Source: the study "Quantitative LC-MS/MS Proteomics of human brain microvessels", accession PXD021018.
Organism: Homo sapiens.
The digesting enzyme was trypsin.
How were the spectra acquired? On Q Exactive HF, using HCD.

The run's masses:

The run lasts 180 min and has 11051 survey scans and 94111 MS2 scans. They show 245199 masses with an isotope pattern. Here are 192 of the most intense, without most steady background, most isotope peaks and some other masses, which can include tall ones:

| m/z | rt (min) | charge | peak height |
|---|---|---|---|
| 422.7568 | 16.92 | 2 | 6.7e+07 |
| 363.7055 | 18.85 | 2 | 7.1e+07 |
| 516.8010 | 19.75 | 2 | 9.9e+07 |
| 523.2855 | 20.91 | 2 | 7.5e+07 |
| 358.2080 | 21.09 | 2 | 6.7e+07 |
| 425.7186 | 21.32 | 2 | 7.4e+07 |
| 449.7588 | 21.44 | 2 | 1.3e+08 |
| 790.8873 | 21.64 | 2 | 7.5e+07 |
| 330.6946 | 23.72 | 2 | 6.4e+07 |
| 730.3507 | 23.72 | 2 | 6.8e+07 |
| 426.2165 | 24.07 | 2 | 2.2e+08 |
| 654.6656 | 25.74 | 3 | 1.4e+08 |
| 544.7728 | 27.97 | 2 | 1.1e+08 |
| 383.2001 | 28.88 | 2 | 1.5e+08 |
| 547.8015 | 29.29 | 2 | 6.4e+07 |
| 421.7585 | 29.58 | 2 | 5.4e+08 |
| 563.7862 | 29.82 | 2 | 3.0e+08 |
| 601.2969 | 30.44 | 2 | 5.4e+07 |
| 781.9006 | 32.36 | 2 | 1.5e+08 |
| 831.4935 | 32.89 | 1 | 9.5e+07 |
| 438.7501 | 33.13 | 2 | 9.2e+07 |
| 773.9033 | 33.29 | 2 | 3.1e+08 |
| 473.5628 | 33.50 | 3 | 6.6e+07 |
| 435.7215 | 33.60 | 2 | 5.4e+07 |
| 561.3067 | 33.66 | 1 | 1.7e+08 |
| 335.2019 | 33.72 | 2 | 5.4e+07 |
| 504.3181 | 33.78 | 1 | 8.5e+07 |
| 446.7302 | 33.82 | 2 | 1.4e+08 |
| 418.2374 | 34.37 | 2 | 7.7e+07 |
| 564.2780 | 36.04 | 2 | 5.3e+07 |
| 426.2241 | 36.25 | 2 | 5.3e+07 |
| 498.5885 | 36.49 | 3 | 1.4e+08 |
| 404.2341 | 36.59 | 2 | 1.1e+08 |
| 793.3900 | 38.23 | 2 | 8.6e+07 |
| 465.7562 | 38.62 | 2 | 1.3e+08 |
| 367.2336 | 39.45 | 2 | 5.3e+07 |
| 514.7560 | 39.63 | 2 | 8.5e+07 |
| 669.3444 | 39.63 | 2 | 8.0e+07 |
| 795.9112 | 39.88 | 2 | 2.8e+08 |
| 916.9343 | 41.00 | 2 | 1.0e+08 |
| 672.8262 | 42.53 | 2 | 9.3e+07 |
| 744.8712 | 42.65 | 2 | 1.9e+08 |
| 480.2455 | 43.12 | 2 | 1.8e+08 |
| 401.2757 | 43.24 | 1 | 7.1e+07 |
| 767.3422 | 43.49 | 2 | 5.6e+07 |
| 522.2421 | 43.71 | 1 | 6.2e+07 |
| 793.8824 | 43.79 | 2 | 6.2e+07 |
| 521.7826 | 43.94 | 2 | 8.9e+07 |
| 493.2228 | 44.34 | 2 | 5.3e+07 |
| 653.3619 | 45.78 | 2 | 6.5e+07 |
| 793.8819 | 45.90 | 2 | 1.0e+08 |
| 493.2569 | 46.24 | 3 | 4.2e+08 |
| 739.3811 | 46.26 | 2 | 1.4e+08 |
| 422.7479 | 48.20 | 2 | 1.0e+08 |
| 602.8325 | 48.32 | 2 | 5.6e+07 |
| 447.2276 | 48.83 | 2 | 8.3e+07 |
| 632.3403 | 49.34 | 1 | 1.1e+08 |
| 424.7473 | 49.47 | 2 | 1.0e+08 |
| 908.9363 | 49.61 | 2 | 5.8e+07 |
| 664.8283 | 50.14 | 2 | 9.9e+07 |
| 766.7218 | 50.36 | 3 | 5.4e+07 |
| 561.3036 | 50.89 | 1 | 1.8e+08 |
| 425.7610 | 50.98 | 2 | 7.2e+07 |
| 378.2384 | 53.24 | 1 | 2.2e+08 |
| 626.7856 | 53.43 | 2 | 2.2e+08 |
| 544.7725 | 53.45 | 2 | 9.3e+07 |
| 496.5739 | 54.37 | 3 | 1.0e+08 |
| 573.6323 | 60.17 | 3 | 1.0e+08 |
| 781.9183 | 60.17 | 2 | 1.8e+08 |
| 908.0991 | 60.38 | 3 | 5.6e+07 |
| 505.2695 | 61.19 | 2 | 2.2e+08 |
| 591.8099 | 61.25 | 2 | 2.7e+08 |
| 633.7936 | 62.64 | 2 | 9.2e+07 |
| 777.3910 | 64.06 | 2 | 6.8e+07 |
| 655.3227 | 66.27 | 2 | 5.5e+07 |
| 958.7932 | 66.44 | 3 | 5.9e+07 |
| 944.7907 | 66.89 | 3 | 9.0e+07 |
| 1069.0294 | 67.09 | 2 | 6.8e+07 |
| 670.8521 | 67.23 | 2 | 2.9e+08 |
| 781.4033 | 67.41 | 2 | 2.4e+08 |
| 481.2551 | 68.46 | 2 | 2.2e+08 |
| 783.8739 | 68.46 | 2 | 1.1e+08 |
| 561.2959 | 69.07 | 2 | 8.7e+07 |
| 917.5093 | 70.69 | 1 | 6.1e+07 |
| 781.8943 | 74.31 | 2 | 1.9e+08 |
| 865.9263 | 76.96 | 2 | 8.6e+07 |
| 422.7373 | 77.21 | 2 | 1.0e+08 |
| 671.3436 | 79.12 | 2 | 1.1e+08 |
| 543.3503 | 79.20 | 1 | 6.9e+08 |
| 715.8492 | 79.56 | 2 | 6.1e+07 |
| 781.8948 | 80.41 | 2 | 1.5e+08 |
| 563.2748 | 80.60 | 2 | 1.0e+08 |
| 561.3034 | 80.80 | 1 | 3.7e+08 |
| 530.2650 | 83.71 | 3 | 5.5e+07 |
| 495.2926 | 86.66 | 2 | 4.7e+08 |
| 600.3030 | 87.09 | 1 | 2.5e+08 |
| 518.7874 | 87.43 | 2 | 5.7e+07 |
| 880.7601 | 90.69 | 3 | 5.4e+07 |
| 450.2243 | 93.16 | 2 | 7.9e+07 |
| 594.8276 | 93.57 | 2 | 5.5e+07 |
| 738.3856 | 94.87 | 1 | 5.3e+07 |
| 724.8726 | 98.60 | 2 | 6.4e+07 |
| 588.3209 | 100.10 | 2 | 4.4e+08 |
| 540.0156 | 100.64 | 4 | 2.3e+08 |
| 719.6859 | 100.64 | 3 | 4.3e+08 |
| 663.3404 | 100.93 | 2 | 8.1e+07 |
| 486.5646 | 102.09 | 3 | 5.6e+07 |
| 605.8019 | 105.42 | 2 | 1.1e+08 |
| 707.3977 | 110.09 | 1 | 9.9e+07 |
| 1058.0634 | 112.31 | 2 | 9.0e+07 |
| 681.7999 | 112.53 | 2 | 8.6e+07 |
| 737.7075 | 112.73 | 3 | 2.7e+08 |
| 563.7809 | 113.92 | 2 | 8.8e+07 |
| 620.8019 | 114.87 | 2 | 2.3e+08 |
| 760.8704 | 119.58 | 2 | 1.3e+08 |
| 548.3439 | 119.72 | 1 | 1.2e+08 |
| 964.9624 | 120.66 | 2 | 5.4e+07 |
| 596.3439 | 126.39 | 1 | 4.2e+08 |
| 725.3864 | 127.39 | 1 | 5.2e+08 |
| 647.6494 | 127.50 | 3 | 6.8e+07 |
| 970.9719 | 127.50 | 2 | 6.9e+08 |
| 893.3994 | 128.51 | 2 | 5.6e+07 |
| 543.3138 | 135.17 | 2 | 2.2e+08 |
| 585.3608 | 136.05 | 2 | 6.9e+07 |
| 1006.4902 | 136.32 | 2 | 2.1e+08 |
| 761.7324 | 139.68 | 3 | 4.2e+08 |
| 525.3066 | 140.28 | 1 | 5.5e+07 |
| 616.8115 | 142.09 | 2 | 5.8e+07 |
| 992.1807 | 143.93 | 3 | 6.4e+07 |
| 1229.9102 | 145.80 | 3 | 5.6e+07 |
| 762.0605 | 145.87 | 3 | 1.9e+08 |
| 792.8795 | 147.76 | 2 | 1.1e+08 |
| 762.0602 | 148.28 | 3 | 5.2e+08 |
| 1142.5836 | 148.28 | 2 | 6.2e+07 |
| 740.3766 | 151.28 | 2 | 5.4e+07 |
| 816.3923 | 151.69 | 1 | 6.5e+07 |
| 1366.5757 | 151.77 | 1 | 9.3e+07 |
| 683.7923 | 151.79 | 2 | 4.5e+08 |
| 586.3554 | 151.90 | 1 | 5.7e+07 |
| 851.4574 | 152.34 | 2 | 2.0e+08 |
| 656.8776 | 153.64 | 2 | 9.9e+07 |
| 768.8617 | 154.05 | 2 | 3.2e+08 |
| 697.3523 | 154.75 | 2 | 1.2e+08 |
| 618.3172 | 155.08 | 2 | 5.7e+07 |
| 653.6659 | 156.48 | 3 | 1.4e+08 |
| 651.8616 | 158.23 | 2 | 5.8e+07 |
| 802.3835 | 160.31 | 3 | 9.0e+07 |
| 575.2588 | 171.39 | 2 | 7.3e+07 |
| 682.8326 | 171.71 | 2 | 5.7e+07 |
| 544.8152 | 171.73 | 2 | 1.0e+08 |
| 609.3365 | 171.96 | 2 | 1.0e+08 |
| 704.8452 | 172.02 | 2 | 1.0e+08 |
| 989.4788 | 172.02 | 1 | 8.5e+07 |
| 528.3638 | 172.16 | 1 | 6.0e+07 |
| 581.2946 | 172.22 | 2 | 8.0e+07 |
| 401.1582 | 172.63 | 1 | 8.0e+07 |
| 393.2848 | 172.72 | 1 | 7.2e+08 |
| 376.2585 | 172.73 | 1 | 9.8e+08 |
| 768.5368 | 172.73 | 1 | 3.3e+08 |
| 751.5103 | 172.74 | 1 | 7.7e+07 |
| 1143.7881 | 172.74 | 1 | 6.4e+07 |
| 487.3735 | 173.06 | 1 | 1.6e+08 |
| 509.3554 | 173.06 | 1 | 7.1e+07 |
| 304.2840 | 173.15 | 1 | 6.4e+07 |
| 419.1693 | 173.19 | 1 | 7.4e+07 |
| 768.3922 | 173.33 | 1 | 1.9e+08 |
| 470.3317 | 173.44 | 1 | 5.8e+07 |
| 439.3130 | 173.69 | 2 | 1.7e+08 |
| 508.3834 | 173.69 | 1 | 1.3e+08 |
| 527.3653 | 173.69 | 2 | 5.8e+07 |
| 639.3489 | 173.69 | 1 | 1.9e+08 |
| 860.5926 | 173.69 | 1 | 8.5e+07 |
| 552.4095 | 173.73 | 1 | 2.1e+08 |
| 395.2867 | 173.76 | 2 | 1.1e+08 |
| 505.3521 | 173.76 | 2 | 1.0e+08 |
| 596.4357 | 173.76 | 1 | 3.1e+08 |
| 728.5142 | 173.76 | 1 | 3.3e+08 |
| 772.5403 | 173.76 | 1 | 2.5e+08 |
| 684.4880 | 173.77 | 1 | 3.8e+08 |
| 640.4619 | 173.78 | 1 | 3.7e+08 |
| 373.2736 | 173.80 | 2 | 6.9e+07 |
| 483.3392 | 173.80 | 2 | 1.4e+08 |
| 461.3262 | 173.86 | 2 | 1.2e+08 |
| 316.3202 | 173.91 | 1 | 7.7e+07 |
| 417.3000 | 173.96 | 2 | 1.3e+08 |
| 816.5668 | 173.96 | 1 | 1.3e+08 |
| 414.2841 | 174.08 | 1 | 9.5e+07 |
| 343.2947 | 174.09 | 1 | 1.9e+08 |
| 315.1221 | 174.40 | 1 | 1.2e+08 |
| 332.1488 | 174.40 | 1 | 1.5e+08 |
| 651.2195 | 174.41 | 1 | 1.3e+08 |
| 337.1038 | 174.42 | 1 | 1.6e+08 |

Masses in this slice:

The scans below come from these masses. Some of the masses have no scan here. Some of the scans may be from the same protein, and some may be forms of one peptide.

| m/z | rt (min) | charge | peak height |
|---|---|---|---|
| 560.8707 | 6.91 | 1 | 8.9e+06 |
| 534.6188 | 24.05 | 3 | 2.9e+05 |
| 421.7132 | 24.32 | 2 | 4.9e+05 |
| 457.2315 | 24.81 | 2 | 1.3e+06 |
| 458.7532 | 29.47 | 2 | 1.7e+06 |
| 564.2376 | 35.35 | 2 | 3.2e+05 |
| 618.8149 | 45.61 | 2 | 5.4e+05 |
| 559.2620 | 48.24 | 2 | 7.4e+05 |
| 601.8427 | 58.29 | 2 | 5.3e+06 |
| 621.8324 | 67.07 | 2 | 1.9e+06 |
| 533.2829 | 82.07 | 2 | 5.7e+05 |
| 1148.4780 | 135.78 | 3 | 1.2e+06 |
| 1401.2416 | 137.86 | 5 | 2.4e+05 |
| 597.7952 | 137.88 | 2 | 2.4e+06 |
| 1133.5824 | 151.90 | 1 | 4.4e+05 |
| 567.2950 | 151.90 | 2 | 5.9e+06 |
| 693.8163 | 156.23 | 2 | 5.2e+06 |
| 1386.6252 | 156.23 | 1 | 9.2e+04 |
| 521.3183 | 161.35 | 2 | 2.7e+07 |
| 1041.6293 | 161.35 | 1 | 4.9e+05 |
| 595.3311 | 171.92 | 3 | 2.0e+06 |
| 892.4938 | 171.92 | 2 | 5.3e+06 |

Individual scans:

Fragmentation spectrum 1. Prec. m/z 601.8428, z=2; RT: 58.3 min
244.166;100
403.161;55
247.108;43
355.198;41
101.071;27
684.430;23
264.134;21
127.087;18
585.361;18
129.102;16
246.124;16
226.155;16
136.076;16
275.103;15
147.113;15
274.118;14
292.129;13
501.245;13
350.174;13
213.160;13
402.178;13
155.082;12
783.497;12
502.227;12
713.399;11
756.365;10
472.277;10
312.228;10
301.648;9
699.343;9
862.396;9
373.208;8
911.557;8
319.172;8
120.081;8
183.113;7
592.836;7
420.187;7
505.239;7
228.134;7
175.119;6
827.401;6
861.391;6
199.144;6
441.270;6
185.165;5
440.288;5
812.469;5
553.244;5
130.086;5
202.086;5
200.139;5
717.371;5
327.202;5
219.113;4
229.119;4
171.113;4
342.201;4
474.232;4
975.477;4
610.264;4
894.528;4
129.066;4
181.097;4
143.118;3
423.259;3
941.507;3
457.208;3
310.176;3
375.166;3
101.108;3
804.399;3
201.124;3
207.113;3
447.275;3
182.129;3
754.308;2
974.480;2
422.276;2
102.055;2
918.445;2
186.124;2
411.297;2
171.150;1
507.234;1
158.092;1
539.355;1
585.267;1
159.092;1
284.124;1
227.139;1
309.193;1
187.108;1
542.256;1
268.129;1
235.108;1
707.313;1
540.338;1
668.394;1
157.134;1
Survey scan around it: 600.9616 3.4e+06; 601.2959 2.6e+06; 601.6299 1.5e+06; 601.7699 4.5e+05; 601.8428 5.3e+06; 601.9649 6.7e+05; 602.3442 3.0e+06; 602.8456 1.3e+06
ID: QYQVVLVEPK
Assignment confidence: 0.99
Protein: 2',3'-cyclic-nucleotide 3'-phosphodiesterase (CNP, P09543)
Peak annotations:
101.071,a1
101.108,imm K
102.055,imm E
129.102,y1-H2O
130.086,y1-NH3
136.076,imm Y
147.113,y1
171.150,internal-VV-CO
185.165,internal-VL-CO
199.144,internal-VV
200.139,internal-QV-CO
201.124,internal-VE-CO
213.160,internal-VL
226.155,y2-H2O
227.139,y2-NH3
228.134,internal-QV
229.119,internal-VE
244.166,y2
264.134,a2
274.118,b2-H2O
275.103,b2-NH3
292.129,b2
312.228,internal-VVL
327.202,internal-QVV
342.201,internal-LVE
355.198,y3-H2O
373.208,y3
402.178,b3-H2O
403.161,b3-NH3
411.297,internal-VVLV
420.187,b3
440.288,internal-QVVL
441.270,internal-VLVE
447.275,y8-H2O²⁺
472.277,y4
501.245,b4-H2O
502.227,b4-NH3
585.361,y5
592.836,p-H2O²⁺
684.430,y6
713.399,b6-H2O
783.497,y7
812.469,b7-H2O
894.528,y8-NH3
911.557,y8
941.507,b8-H2O

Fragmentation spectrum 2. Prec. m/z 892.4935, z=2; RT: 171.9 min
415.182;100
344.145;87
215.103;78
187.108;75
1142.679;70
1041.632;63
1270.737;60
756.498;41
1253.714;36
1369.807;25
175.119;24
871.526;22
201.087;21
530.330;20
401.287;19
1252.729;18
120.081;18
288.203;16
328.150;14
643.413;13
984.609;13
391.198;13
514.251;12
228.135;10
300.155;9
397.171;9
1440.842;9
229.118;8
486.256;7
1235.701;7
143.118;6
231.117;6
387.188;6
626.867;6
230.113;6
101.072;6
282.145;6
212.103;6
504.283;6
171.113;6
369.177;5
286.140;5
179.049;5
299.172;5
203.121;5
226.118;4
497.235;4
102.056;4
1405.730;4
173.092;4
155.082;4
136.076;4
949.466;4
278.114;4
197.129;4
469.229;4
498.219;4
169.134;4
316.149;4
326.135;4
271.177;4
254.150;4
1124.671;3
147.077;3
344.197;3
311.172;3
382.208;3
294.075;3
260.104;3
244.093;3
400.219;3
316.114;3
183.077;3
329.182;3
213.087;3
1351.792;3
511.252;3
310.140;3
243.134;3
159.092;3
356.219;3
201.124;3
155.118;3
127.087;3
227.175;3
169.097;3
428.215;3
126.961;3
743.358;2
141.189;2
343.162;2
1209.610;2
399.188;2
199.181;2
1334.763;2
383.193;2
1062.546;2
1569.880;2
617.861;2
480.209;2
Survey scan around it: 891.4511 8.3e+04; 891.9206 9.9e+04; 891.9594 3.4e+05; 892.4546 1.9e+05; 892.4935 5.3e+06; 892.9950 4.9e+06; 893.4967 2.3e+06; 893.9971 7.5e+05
ID: DVEAVQTGLDLLEILR
Assignment confidence: 0.99
Protein: 2',3'-cyclic-nucleotide 3'-phosphodiesterase (CNP, P09543)
Peak annotations:
101.072,imm Q
102.056,imm E
143.118,internal-AV-CO
171.113,internal-AV
173.092,internal-EA-CO
175.119,y1
183.077,internal-EA-H2O
187.108,a2
199.181,internal-LL-CO
201.087,internal-EA
201.124,internal-VE-CO
212.103,internal-QT-H2O
215.103,b2
227.175,internal-LL
228.135,internal-VQ
229.118,internal-VE
230.113,internal-QT
243.134,internal-LE
271.177,y2-NH3
282.145,internal-VEA-H2O
286.140,internal-GLD
288.203,y2
299.172,internal-AVQ
300.155,internal-VEA
311.172,internal-VQT-H2O
316.149,a3
326.135,b3-H2O
329.182,internal-VQT
344.145,b3
356.219,internal-LLE
387.188,a4
397.171,b4-H2O
400.219,internal-AVQT
401.287,y3
415.182,b4
428.215,internal-EAVQ
486.256,a5
514.251,b5
530.330,y4
626.867,y11-H2O²⁺
643.413,y5
743.358,b7
756.498,y6
871.526,y7
984.609,y8
1041.632,y9
1124.671,y10-H2O
1142.679,y10
1252.729,y11-H2O
1253.714,y11-NH3
1270.737,y11
1351.792,y12-H2O
1369.807,y12
1440.842,y13
1569.880,y14

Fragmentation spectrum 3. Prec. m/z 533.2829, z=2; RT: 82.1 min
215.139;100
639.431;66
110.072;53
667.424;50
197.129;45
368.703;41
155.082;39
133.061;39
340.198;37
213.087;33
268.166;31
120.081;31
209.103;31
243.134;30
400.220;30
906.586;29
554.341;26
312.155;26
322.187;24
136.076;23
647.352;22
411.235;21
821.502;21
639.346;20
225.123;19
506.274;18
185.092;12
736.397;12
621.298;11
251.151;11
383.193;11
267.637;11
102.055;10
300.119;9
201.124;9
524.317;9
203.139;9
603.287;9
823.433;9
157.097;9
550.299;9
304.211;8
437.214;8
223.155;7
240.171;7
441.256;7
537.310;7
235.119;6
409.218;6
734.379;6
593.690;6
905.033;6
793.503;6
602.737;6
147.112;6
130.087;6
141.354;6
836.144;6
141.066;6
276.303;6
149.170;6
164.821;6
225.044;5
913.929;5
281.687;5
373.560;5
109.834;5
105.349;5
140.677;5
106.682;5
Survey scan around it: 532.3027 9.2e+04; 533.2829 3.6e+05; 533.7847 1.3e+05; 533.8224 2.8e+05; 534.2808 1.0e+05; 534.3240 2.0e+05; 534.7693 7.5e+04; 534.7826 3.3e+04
ID: ELSPDIAHLA
Assignment confidence: 0.99
Protein: Leucine-rich repeat-containing protein 47 (LRRC47, Q8N1G4)
Peak annotations:
102.055,a1
110.072,imm H
203.139,y2
215.139,a2
225.123,b2-H2O
243.134,b2
300.119,internal-SPD
312.155,b3-H2O
322.187,y3-H2O
340.198,y3
368.703,y7²⁺
411.235,y4
437.214,internal-DIAH
524.317,y5
639.346,y6
647.352,internal-PDIAHL
736.397,y7
823.433,y8

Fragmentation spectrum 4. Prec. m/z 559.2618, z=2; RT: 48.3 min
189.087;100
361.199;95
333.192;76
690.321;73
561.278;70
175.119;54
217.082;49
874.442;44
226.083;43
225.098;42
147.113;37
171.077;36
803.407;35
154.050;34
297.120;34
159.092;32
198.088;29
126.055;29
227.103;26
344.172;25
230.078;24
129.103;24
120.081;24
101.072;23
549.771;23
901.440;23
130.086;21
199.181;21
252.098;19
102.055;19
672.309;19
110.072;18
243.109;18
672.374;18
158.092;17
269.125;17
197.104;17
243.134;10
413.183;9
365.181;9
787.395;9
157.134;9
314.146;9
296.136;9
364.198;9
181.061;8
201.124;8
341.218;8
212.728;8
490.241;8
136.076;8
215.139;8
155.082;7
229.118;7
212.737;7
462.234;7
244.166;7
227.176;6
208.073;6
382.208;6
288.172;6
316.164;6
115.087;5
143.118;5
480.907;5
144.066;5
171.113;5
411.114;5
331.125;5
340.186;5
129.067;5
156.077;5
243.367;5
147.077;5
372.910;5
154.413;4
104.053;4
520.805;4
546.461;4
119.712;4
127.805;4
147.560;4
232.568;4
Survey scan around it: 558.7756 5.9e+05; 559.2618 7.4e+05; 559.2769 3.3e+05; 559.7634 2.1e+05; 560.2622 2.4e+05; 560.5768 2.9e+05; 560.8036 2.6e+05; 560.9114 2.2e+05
ID: SENDLPEWK
Assignment confidence: 0.99
Protein: Ran-specific GTPase-activating protein (RANBP1, P43487)
Peak annotations:
102.055,imm E
129.103,y1-H2O
130.086,y1-NH3
147.113,y1
159.092,imm W
189.087,a2
217.082,b2
316.164,y2-NH3
331.125,b3
333.192,y2
340.186,internal-LPE
413.183,internal-PEW
462.234,y3
672.374,y5
787.395,y6
901.440,y7

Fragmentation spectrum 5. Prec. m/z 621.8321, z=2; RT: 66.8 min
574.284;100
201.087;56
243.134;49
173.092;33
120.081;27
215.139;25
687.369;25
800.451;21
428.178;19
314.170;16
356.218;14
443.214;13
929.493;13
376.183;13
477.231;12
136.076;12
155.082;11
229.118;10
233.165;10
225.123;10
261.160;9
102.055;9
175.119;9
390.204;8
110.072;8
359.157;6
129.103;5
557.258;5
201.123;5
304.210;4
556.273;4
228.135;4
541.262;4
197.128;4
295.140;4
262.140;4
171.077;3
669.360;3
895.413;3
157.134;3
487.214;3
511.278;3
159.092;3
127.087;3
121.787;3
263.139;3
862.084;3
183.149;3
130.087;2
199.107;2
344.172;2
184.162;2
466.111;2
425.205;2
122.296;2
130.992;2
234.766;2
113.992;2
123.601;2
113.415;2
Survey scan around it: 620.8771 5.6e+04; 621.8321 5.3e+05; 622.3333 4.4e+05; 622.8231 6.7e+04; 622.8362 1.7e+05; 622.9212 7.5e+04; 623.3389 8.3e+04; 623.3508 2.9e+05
ID: AEIELLPTNDK
Assignment confidence: 0.99
Protein: AP-2 complex subunit mu (AP2M1, Q96CW1)
Peak annotations:
102.055,imm E
129.103,y1-H2O
130.087,y1-NH3
173.092,a2
199.107,internal-PT
201.087,b2
215.139,internal-EI-CO
225.123,internal-EI-H2O
243.134,internal-EI
262.140,y2
314.170,b3
356.218,internal-IEL
359.157,y3-NH3
376.183,y3
425.205,b4-H2O
428.178,internal-PTND
443.214,b4
477.231,y4
556.273,y5-H2O
557.258,y5-NH3
574.284,y5
669.360,y6-H2O
687.369,y6
800.451,y7
929.493,y8

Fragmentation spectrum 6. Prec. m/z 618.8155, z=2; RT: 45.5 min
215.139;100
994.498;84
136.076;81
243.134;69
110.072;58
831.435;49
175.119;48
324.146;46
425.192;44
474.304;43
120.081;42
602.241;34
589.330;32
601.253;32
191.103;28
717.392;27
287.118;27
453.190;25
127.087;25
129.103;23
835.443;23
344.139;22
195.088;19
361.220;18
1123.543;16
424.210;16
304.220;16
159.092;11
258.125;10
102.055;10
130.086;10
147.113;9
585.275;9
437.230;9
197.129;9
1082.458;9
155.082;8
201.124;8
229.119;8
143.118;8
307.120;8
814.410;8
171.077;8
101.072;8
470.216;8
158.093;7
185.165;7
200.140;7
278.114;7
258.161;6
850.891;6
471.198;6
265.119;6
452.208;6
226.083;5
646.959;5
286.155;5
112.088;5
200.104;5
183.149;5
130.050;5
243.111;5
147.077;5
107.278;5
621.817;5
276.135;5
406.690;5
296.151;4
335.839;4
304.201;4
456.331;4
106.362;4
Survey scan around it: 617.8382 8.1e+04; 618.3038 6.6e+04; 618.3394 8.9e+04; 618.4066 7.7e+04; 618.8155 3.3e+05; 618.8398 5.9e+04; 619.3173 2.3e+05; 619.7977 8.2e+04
ID: LEYNQDLSVR
Assignment confidence: 0.99
Protein: Sorting nexin-6 (SNX6, Q9UNH7)
Peak annotations:
101.072,imm Q
102.055,imm E
112.088,imm R-NH3
136.076,imm Y
158.093,y1-NH3
175.119,y1
201.124,internal-LS
215.139,a2
229.119,internal-DL
243.111,internal-NQ
243.134,b2
278.114,internal-YN
361.220,y3
474.304,y4
589.330,y5
717.392,y6
814.410,y7-NH3
831.435,y7
994.498,y8
1123.543,y9

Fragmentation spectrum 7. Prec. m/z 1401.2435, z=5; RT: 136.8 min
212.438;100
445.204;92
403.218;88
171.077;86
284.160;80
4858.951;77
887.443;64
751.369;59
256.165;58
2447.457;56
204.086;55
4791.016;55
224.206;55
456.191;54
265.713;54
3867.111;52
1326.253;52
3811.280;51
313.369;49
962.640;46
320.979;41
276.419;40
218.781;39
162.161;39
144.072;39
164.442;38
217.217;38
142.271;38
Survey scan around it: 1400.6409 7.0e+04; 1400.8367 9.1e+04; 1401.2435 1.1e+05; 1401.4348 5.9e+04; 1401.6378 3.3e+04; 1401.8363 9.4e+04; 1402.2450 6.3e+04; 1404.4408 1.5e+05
ID: no peptide assigned

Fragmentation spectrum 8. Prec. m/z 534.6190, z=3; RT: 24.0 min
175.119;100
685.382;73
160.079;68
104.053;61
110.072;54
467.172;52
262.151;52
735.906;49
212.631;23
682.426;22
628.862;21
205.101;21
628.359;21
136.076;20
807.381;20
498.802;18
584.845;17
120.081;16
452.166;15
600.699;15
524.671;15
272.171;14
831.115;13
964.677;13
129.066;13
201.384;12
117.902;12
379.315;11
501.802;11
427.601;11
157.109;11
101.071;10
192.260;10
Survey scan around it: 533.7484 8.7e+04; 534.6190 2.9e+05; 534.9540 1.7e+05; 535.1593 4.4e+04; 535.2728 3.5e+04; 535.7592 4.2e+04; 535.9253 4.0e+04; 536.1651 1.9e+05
ID: MTNSTAASRPPVTLR
Assignment confidence: 0.99
Protein: Poly(rC)-binding protein 1 (PCBP1, Q15365) (or a close relative)
Peak annotations:
104.053,imm M
157.109,y1-H2O
175.119,y1
205.101,a2
498.802,y9²⁺
584.845,y11²⁺
628.359,y12²⁺
628.862,y12²⁺ M+1
682.426,y6
685.382,y13²⁺
735.906,y14²⁺

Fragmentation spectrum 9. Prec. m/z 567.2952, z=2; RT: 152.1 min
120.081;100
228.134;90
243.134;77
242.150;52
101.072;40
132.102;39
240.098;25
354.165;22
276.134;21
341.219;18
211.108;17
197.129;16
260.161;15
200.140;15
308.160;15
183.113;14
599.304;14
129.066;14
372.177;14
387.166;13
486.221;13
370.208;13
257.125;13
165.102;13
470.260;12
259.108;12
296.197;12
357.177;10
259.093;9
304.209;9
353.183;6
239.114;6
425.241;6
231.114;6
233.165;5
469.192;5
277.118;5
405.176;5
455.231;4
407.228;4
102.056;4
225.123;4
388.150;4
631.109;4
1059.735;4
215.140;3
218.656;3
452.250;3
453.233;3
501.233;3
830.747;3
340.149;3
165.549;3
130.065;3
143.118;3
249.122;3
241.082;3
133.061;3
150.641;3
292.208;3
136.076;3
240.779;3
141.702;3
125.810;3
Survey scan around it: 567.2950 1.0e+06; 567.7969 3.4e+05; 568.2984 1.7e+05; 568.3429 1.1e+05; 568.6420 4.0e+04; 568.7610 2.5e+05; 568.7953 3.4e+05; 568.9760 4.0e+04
ID: LNLEEFQQL
Assignment confidence: 0.99
Protein: Visinin-like protein 1 (VSNL1, P62760) (or a close relative)
Peak annotations:
101.072,imm Q
102.056,imm E
120.081,imm F
132.102,y1
200.140,a2
211.108,b2-NH3
228.134,b2
241.082,internal-EE-H2O
242.150,y2-H2O
243.134,y2-NH3
249.122,internal-EF-CO
257.125,internal-QQ
259.093,internal-EE
259.108,internal-EF-H2O
260.161,y2
276.134,internal-FQ
277.118,internal-EF
341.219,b3
354.165,internal-LEE-H2O
357.177,internal-NLE
370.208,y3-H2O
372.177,internal-LEE
387.166,internal-EFQ-H2O
405.176,internal-EFQ
452.250,b4-H2O
453.233,b4-NH3
470.260,b4
486.221,internal-NLEE
599.304,b5

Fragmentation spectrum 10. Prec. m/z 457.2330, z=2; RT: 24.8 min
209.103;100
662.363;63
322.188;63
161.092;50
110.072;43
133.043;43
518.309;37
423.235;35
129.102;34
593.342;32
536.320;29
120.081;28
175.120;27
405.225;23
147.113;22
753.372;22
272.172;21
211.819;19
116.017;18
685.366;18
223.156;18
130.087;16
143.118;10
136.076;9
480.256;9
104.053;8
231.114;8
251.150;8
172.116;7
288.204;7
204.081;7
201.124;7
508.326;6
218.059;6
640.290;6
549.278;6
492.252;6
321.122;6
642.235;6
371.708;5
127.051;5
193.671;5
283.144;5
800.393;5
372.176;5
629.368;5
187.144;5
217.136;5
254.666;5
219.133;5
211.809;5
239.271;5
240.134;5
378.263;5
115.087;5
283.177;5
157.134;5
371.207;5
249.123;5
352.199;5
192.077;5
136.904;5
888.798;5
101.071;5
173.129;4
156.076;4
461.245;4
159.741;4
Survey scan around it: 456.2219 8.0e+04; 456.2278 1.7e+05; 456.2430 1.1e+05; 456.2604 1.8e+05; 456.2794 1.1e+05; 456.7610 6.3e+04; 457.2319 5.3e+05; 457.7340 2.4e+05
ID: AHITLGC(+57.02)AA
Assignment confidence: 0.99
Protein: 2',3'-cyclic-nucleotide 3'-phosphodiesterase (CNP, P09543)
Peak annotations:
110.072,imm H
133.043,imm C(cam)
161.092,y2
209.103,b2
218.059,internal-GC(+57.02)
223.156,internal-HI-CO
251.150,internal-HI
321.122,y3
322.188,b3
352.199,internal-HIT
405.225,b4-H2O
423.235,b4
508.326,a5
518.309,b5-H2O
536.320,b5
593.342,b6
753.372,b7

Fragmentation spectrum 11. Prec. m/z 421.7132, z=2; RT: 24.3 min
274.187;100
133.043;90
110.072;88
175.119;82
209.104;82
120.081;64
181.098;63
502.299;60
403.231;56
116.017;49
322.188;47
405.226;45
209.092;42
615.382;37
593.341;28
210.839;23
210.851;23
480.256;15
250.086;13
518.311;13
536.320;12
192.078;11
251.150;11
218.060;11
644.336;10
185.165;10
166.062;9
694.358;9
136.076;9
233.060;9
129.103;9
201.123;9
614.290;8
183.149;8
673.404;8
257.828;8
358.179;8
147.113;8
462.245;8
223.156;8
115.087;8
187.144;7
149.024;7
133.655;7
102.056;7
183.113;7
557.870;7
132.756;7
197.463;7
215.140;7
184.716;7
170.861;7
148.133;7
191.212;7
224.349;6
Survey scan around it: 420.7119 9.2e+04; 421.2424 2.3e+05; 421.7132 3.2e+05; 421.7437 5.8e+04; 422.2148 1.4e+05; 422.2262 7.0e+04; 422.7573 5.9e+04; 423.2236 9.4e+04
Relative to scan 10, this peptide measures about 71.04 Da lighter. Shared peaks include that scan's b2, b3, b5 and b6. Moved by the same mass: scan 10's y3 to 250.086 (y2 here).
ID: AHITLGC(+57.02)A
Assignment confidence: 0.95
Protein: 2',3'-cyclic-nucleotide 3'-phosphodiesterase (CNP, P09543)
Peak annotations:
110.072,imm H
133.043,imm C(cam)
209.104,b2
250.086,y2
322.188,b3
405.226,b4-H2O
518.311,b5-H2O
536.320,b5
593.341,b6

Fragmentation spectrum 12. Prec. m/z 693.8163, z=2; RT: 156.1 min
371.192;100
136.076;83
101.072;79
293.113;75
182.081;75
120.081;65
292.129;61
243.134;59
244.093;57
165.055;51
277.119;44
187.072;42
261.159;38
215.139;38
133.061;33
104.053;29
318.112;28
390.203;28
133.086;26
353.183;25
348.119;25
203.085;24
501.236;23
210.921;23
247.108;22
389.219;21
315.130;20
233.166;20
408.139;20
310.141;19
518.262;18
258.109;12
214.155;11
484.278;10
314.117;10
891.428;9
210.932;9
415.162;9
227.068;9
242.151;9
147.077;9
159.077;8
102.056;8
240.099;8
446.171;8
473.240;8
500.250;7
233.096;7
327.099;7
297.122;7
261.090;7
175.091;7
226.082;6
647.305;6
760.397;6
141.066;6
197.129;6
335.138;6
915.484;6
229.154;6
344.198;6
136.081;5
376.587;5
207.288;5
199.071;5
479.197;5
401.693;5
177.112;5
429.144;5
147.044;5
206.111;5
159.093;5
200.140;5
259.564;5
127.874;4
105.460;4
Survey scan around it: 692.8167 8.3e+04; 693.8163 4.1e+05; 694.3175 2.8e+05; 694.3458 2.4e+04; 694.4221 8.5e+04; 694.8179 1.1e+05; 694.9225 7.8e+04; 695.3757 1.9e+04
ID: LEQLFEMADQY
Assignment confidence: 0.99
Protein: 2',3'-cyclic-nucleotide 3'-phosphodiesterase (CNP, P09543)
Peak annotations:
101.072,imm Q
102.056,imm E
104.053,imm M
120.081,imm F
136.076,imm Y
182.081,y1
215.139,a2
243.134,b2
292.129,y2-H2O
293.113,y2-NH3
310.141,y2
315.130,internal-ADQ
318.112,internal-MAD
353.183,b3-H2O
371.192,b3
389.219,internal-QLF
390.203,internal-LFE
408.139,y3-NH3
446.171,internal-MADQ
479.197,internal-FEMA
484.278,b4
518.262,internal-EQLF
760.397,b6
891.428,b7

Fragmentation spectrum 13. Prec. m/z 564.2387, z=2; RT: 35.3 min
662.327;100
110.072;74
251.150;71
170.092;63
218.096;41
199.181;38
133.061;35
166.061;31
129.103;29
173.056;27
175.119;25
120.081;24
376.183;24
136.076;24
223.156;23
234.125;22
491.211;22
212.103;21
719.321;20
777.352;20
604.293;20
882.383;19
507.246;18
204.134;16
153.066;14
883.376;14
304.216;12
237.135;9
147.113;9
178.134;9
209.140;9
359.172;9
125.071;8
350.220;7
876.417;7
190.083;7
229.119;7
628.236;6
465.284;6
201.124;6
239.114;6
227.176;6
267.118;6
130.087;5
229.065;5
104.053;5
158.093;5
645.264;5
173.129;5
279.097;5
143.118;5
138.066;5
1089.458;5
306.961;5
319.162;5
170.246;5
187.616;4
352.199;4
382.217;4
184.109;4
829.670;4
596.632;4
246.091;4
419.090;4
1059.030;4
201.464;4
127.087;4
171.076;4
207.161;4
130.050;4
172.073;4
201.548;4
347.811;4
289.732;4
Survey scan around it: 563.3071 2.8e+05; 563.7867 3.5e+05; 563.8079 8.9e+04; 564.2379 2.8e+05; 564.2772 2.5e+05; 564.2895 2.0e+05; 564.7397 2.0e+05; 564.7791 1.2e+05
ID: NMYDLDGDGK
Assignment confidence: 0.99
Protein: Visinin-like protein 1 (VSNL1, P62760)
Peak annotations:
104.053,imm M
129.103,y1-H2O
130.087,y1-NH3
136.076,imm Y
147.113,y1
204.134,y2
218.096,a2
229.065,b2-NH3
246.091,b2
319.162,y3
376.183,y4
491.211,y5
604.293,y6
719.321,y7
882.383,y8

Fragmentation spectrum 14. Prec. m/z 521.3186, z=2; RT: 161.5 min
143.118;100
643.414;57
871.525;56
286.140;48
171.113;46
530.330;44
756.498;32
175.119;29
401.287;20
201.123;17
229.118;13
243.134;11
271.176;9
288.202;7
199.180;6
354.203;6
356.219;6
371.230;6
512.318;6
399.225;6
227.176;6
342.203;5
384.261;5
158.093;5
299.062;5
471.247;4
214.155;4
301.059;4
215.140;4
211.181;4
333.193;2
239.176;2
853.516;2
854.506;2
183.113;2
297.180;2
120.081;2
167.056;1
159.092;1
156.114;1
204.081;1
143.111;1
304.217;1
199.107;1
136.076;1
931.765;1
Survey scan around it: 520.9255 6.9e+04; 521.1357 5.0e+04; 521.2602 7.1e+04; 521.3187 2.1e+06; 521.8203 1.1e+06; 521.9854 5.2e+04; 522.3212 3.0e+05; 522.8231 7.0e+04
Relative to scan 2, this peptide measures about 742.35 Da lighter. Recurring here: scan 2's y1, y2, y3, y4, y5, y6 and y7.
ID: GLDLLEILR
Assignment confidence: 0.99
Protein: 2',3'-cyclic-nucleotide 3'-phosphodiesterase (CNP, P09543)
Peak annotations:
143.118,a2
158.093,y1-NH3
171.113,b2
175.119,y1
199.180,internal-LL-CO
201.123,internal-LD-CO
215.140,internal-LE-CO
227.176,internal-LL
229.118,internal-LD
243.134,internal-LE
271.176,y2-NH3
286.140,b3
288.202,y2
342.203,internal-LDL
356.219,internal-LLE
371.230,a4
384.261,y3-NH3
399.225,b4
401.287,y3
471.247,internal-DLLE
512.318,p-H2O²⁺
530.330,y4
643.414,y5
756.498,y6
853.516,y7-H2O
854.506,y7-NH3
871.525,y7

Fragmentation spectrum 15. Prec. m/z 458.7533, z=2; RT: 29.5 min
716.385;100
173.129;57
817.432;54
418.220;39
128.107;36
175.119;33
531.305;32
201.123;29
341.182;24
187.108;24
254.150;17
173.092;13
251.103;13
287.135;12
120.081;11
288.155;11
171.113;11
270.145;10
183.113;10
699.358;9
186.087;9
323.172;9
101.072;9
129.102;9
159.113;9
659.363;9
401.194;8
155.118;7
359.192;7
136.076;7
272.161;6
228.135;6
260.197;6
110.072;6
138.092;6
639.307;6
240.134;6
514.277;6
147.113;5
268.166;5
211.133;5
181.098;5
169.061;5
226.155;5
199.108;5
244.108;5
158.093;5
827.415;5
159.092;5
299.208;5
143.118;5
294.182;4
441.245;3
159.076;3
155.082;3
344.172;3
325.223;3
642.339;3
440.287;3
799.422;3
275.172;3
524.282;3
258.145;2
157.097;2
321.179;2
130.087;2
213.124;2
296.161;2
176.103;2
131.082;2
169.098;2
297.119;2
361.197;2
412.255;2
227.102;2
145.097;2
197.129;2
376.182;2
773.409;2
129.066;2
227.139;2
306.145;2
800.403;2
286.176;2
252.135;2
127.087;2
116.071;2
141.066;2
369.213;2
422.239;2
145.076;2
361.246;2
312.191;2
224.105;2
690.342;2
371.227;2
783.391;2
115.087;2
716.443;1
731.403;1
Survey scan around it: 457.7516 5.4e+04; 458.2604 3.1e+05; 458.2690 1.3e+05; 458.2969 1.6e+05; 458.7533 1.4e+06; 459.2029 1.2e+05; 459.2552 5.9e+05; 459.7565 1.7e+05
ID: VTGQIGWR
Assignment confidence: 0.99
Protein: AP-2 complex subunit mu (AP2M1, Q96CW1)
Peak annotations:
101.072,imm Q
131.082,internal-TG-CO
141.066,internal-TG-H2O
143.118,internal-IG-CO
158.093,y1-NH3
159.076,internal-TG
159.092,imm W
171.113,internal-IG
173.129,a2
175.119,y1
183.113,b2-H2O
186.087,internal-GQ
201.123,b2
240.134,b3-H2O
244.108,internal-GW
258.145,b3
287.135,internal-TGQ
344.172,y2-NH3
361.197,y2
401.194,y3-NH3
418.220,y3
514.277,y4-NH3
531.305,y4
642.339,y5-NH3
659.363,y5
699.358,y6-NH3
716.385,y6
799.422,y7-H2O
800.403,y7-NH3
817.432,y7

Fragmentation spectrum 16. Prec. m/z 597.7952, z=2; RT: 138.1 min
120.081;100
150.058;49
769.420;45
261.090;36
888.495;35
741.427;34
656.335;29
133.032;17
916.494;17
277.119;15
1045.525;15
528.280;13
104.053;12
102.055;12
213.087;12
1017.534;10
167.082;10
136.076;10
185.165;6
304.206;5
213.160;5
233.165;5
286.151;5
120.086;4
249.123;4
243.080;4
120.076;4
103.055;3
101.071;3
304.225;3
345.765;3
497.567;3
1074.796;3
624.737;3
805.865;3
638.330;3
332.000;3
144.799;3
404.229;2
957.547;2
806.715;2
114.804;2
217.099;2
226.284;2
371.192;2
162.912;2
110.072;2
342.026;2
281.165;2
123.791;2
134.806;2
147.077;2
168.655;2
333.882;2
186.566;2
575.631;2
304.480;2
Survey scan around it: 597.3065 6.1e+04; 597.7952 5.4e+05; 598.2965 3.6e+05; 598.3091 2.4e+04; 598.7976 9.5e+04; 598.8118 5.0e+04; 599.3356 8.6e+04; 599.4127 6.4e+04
ID: ERLEQLFEM
Assignment confidence: 0.98
Protein: 2',3'-cyclic-nucleotide 3'-phosphodiesterase (CNP, P09543)
Peak annotations:
101.071,imm Q
102.055,a1
104.053,imm M
120.081,imm F
150.058,y1
249.123,internal-FE-CO
261.090,y2-H2O
277.119,internal-FE
286.151,b2
371.192,internal-LEQ
528.280,b4
638.330,b5-H2O
656.335,b5
741.427,a6
769.420,b6
888.495,a7
916.494,b7
1017.534,a8
1045.525,b8

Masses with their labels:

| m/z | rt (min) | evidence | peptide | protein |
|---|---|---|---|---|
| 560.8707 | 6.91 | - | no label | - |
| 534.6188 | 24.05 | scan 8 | MTNSTAASRPPVTLR | PCBP1 (or a close relative) |
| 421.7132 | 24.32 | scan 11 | AHITLGC(+57.02)A | CNP |
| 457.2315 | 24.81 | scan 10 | AHITLGC(+57.02)AA | CNP |
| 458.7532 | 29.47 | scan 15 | VTGQIGWR | AP2M1 |
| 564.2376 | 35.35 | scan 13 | NMYDLDGDGK | VSNL1 |
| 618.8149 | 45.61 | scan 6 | LEYNQDLSVR | SNX6 |
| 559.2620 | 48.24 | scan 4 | SENDLPEWK | RANBP1 |
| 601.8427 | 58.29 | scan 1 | QYQVVLVEPK | CNP |
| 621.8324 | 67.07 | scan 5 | AEIELLPTNDK | AP2M1 |
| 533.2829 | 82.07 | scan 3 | ELSPDIAHLA | LRRC47 |
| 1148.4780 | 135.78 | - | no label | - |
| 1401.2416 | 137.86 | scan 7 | no label | - |
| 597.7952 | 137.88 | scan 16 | ERLEQLFEM | CNP |
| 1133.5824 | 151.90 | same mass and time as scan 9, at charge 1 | LNLEEFQQL | VSNL1 (or a close relative) |
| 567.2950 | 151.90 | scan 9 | LNLEEFQQL | VSNL1 (or a close relative) |
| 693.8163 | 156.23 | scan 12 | LEQLFEMADQY | CNP |
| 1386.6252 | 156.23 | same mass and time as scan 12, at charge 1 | LEQLFEMADQY | CNP |
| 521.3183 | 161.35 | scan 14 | GLDLLEILR | CNP |
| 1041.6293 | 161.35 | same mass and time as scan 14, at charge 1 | GLDLLEILR | CNP |
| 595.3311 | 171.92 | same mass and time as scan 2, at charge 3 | DVEAVQTGLDLLEILR | CNP |
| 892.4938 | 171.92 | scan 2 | DVEAVQTGLDLLEILR | CNP |

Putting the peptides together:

- Scans 1, 2, 10, 11, 12, 14 and 16: 7 peptides of 2',3'-cyclic-nucleotide 3'-phosphodiesterase (CNP, P09543). These scans cover residues 129-151 and 329-353 of its 421 residues.
- Scans 5 and 15: 2 peptides of AP-2 complex subunit mu (AP2M1, Q96CW1). These scans cover residues 155-162 and 368-378 of its 435 residues.
- Scans 9 and 13: 2 peptides of Visinin-like protein 1 (VSNL1, P62760). These scans cover residues 43-51 and 106-115 of its 191 residues. 1 of the peptides could also come from a close relative.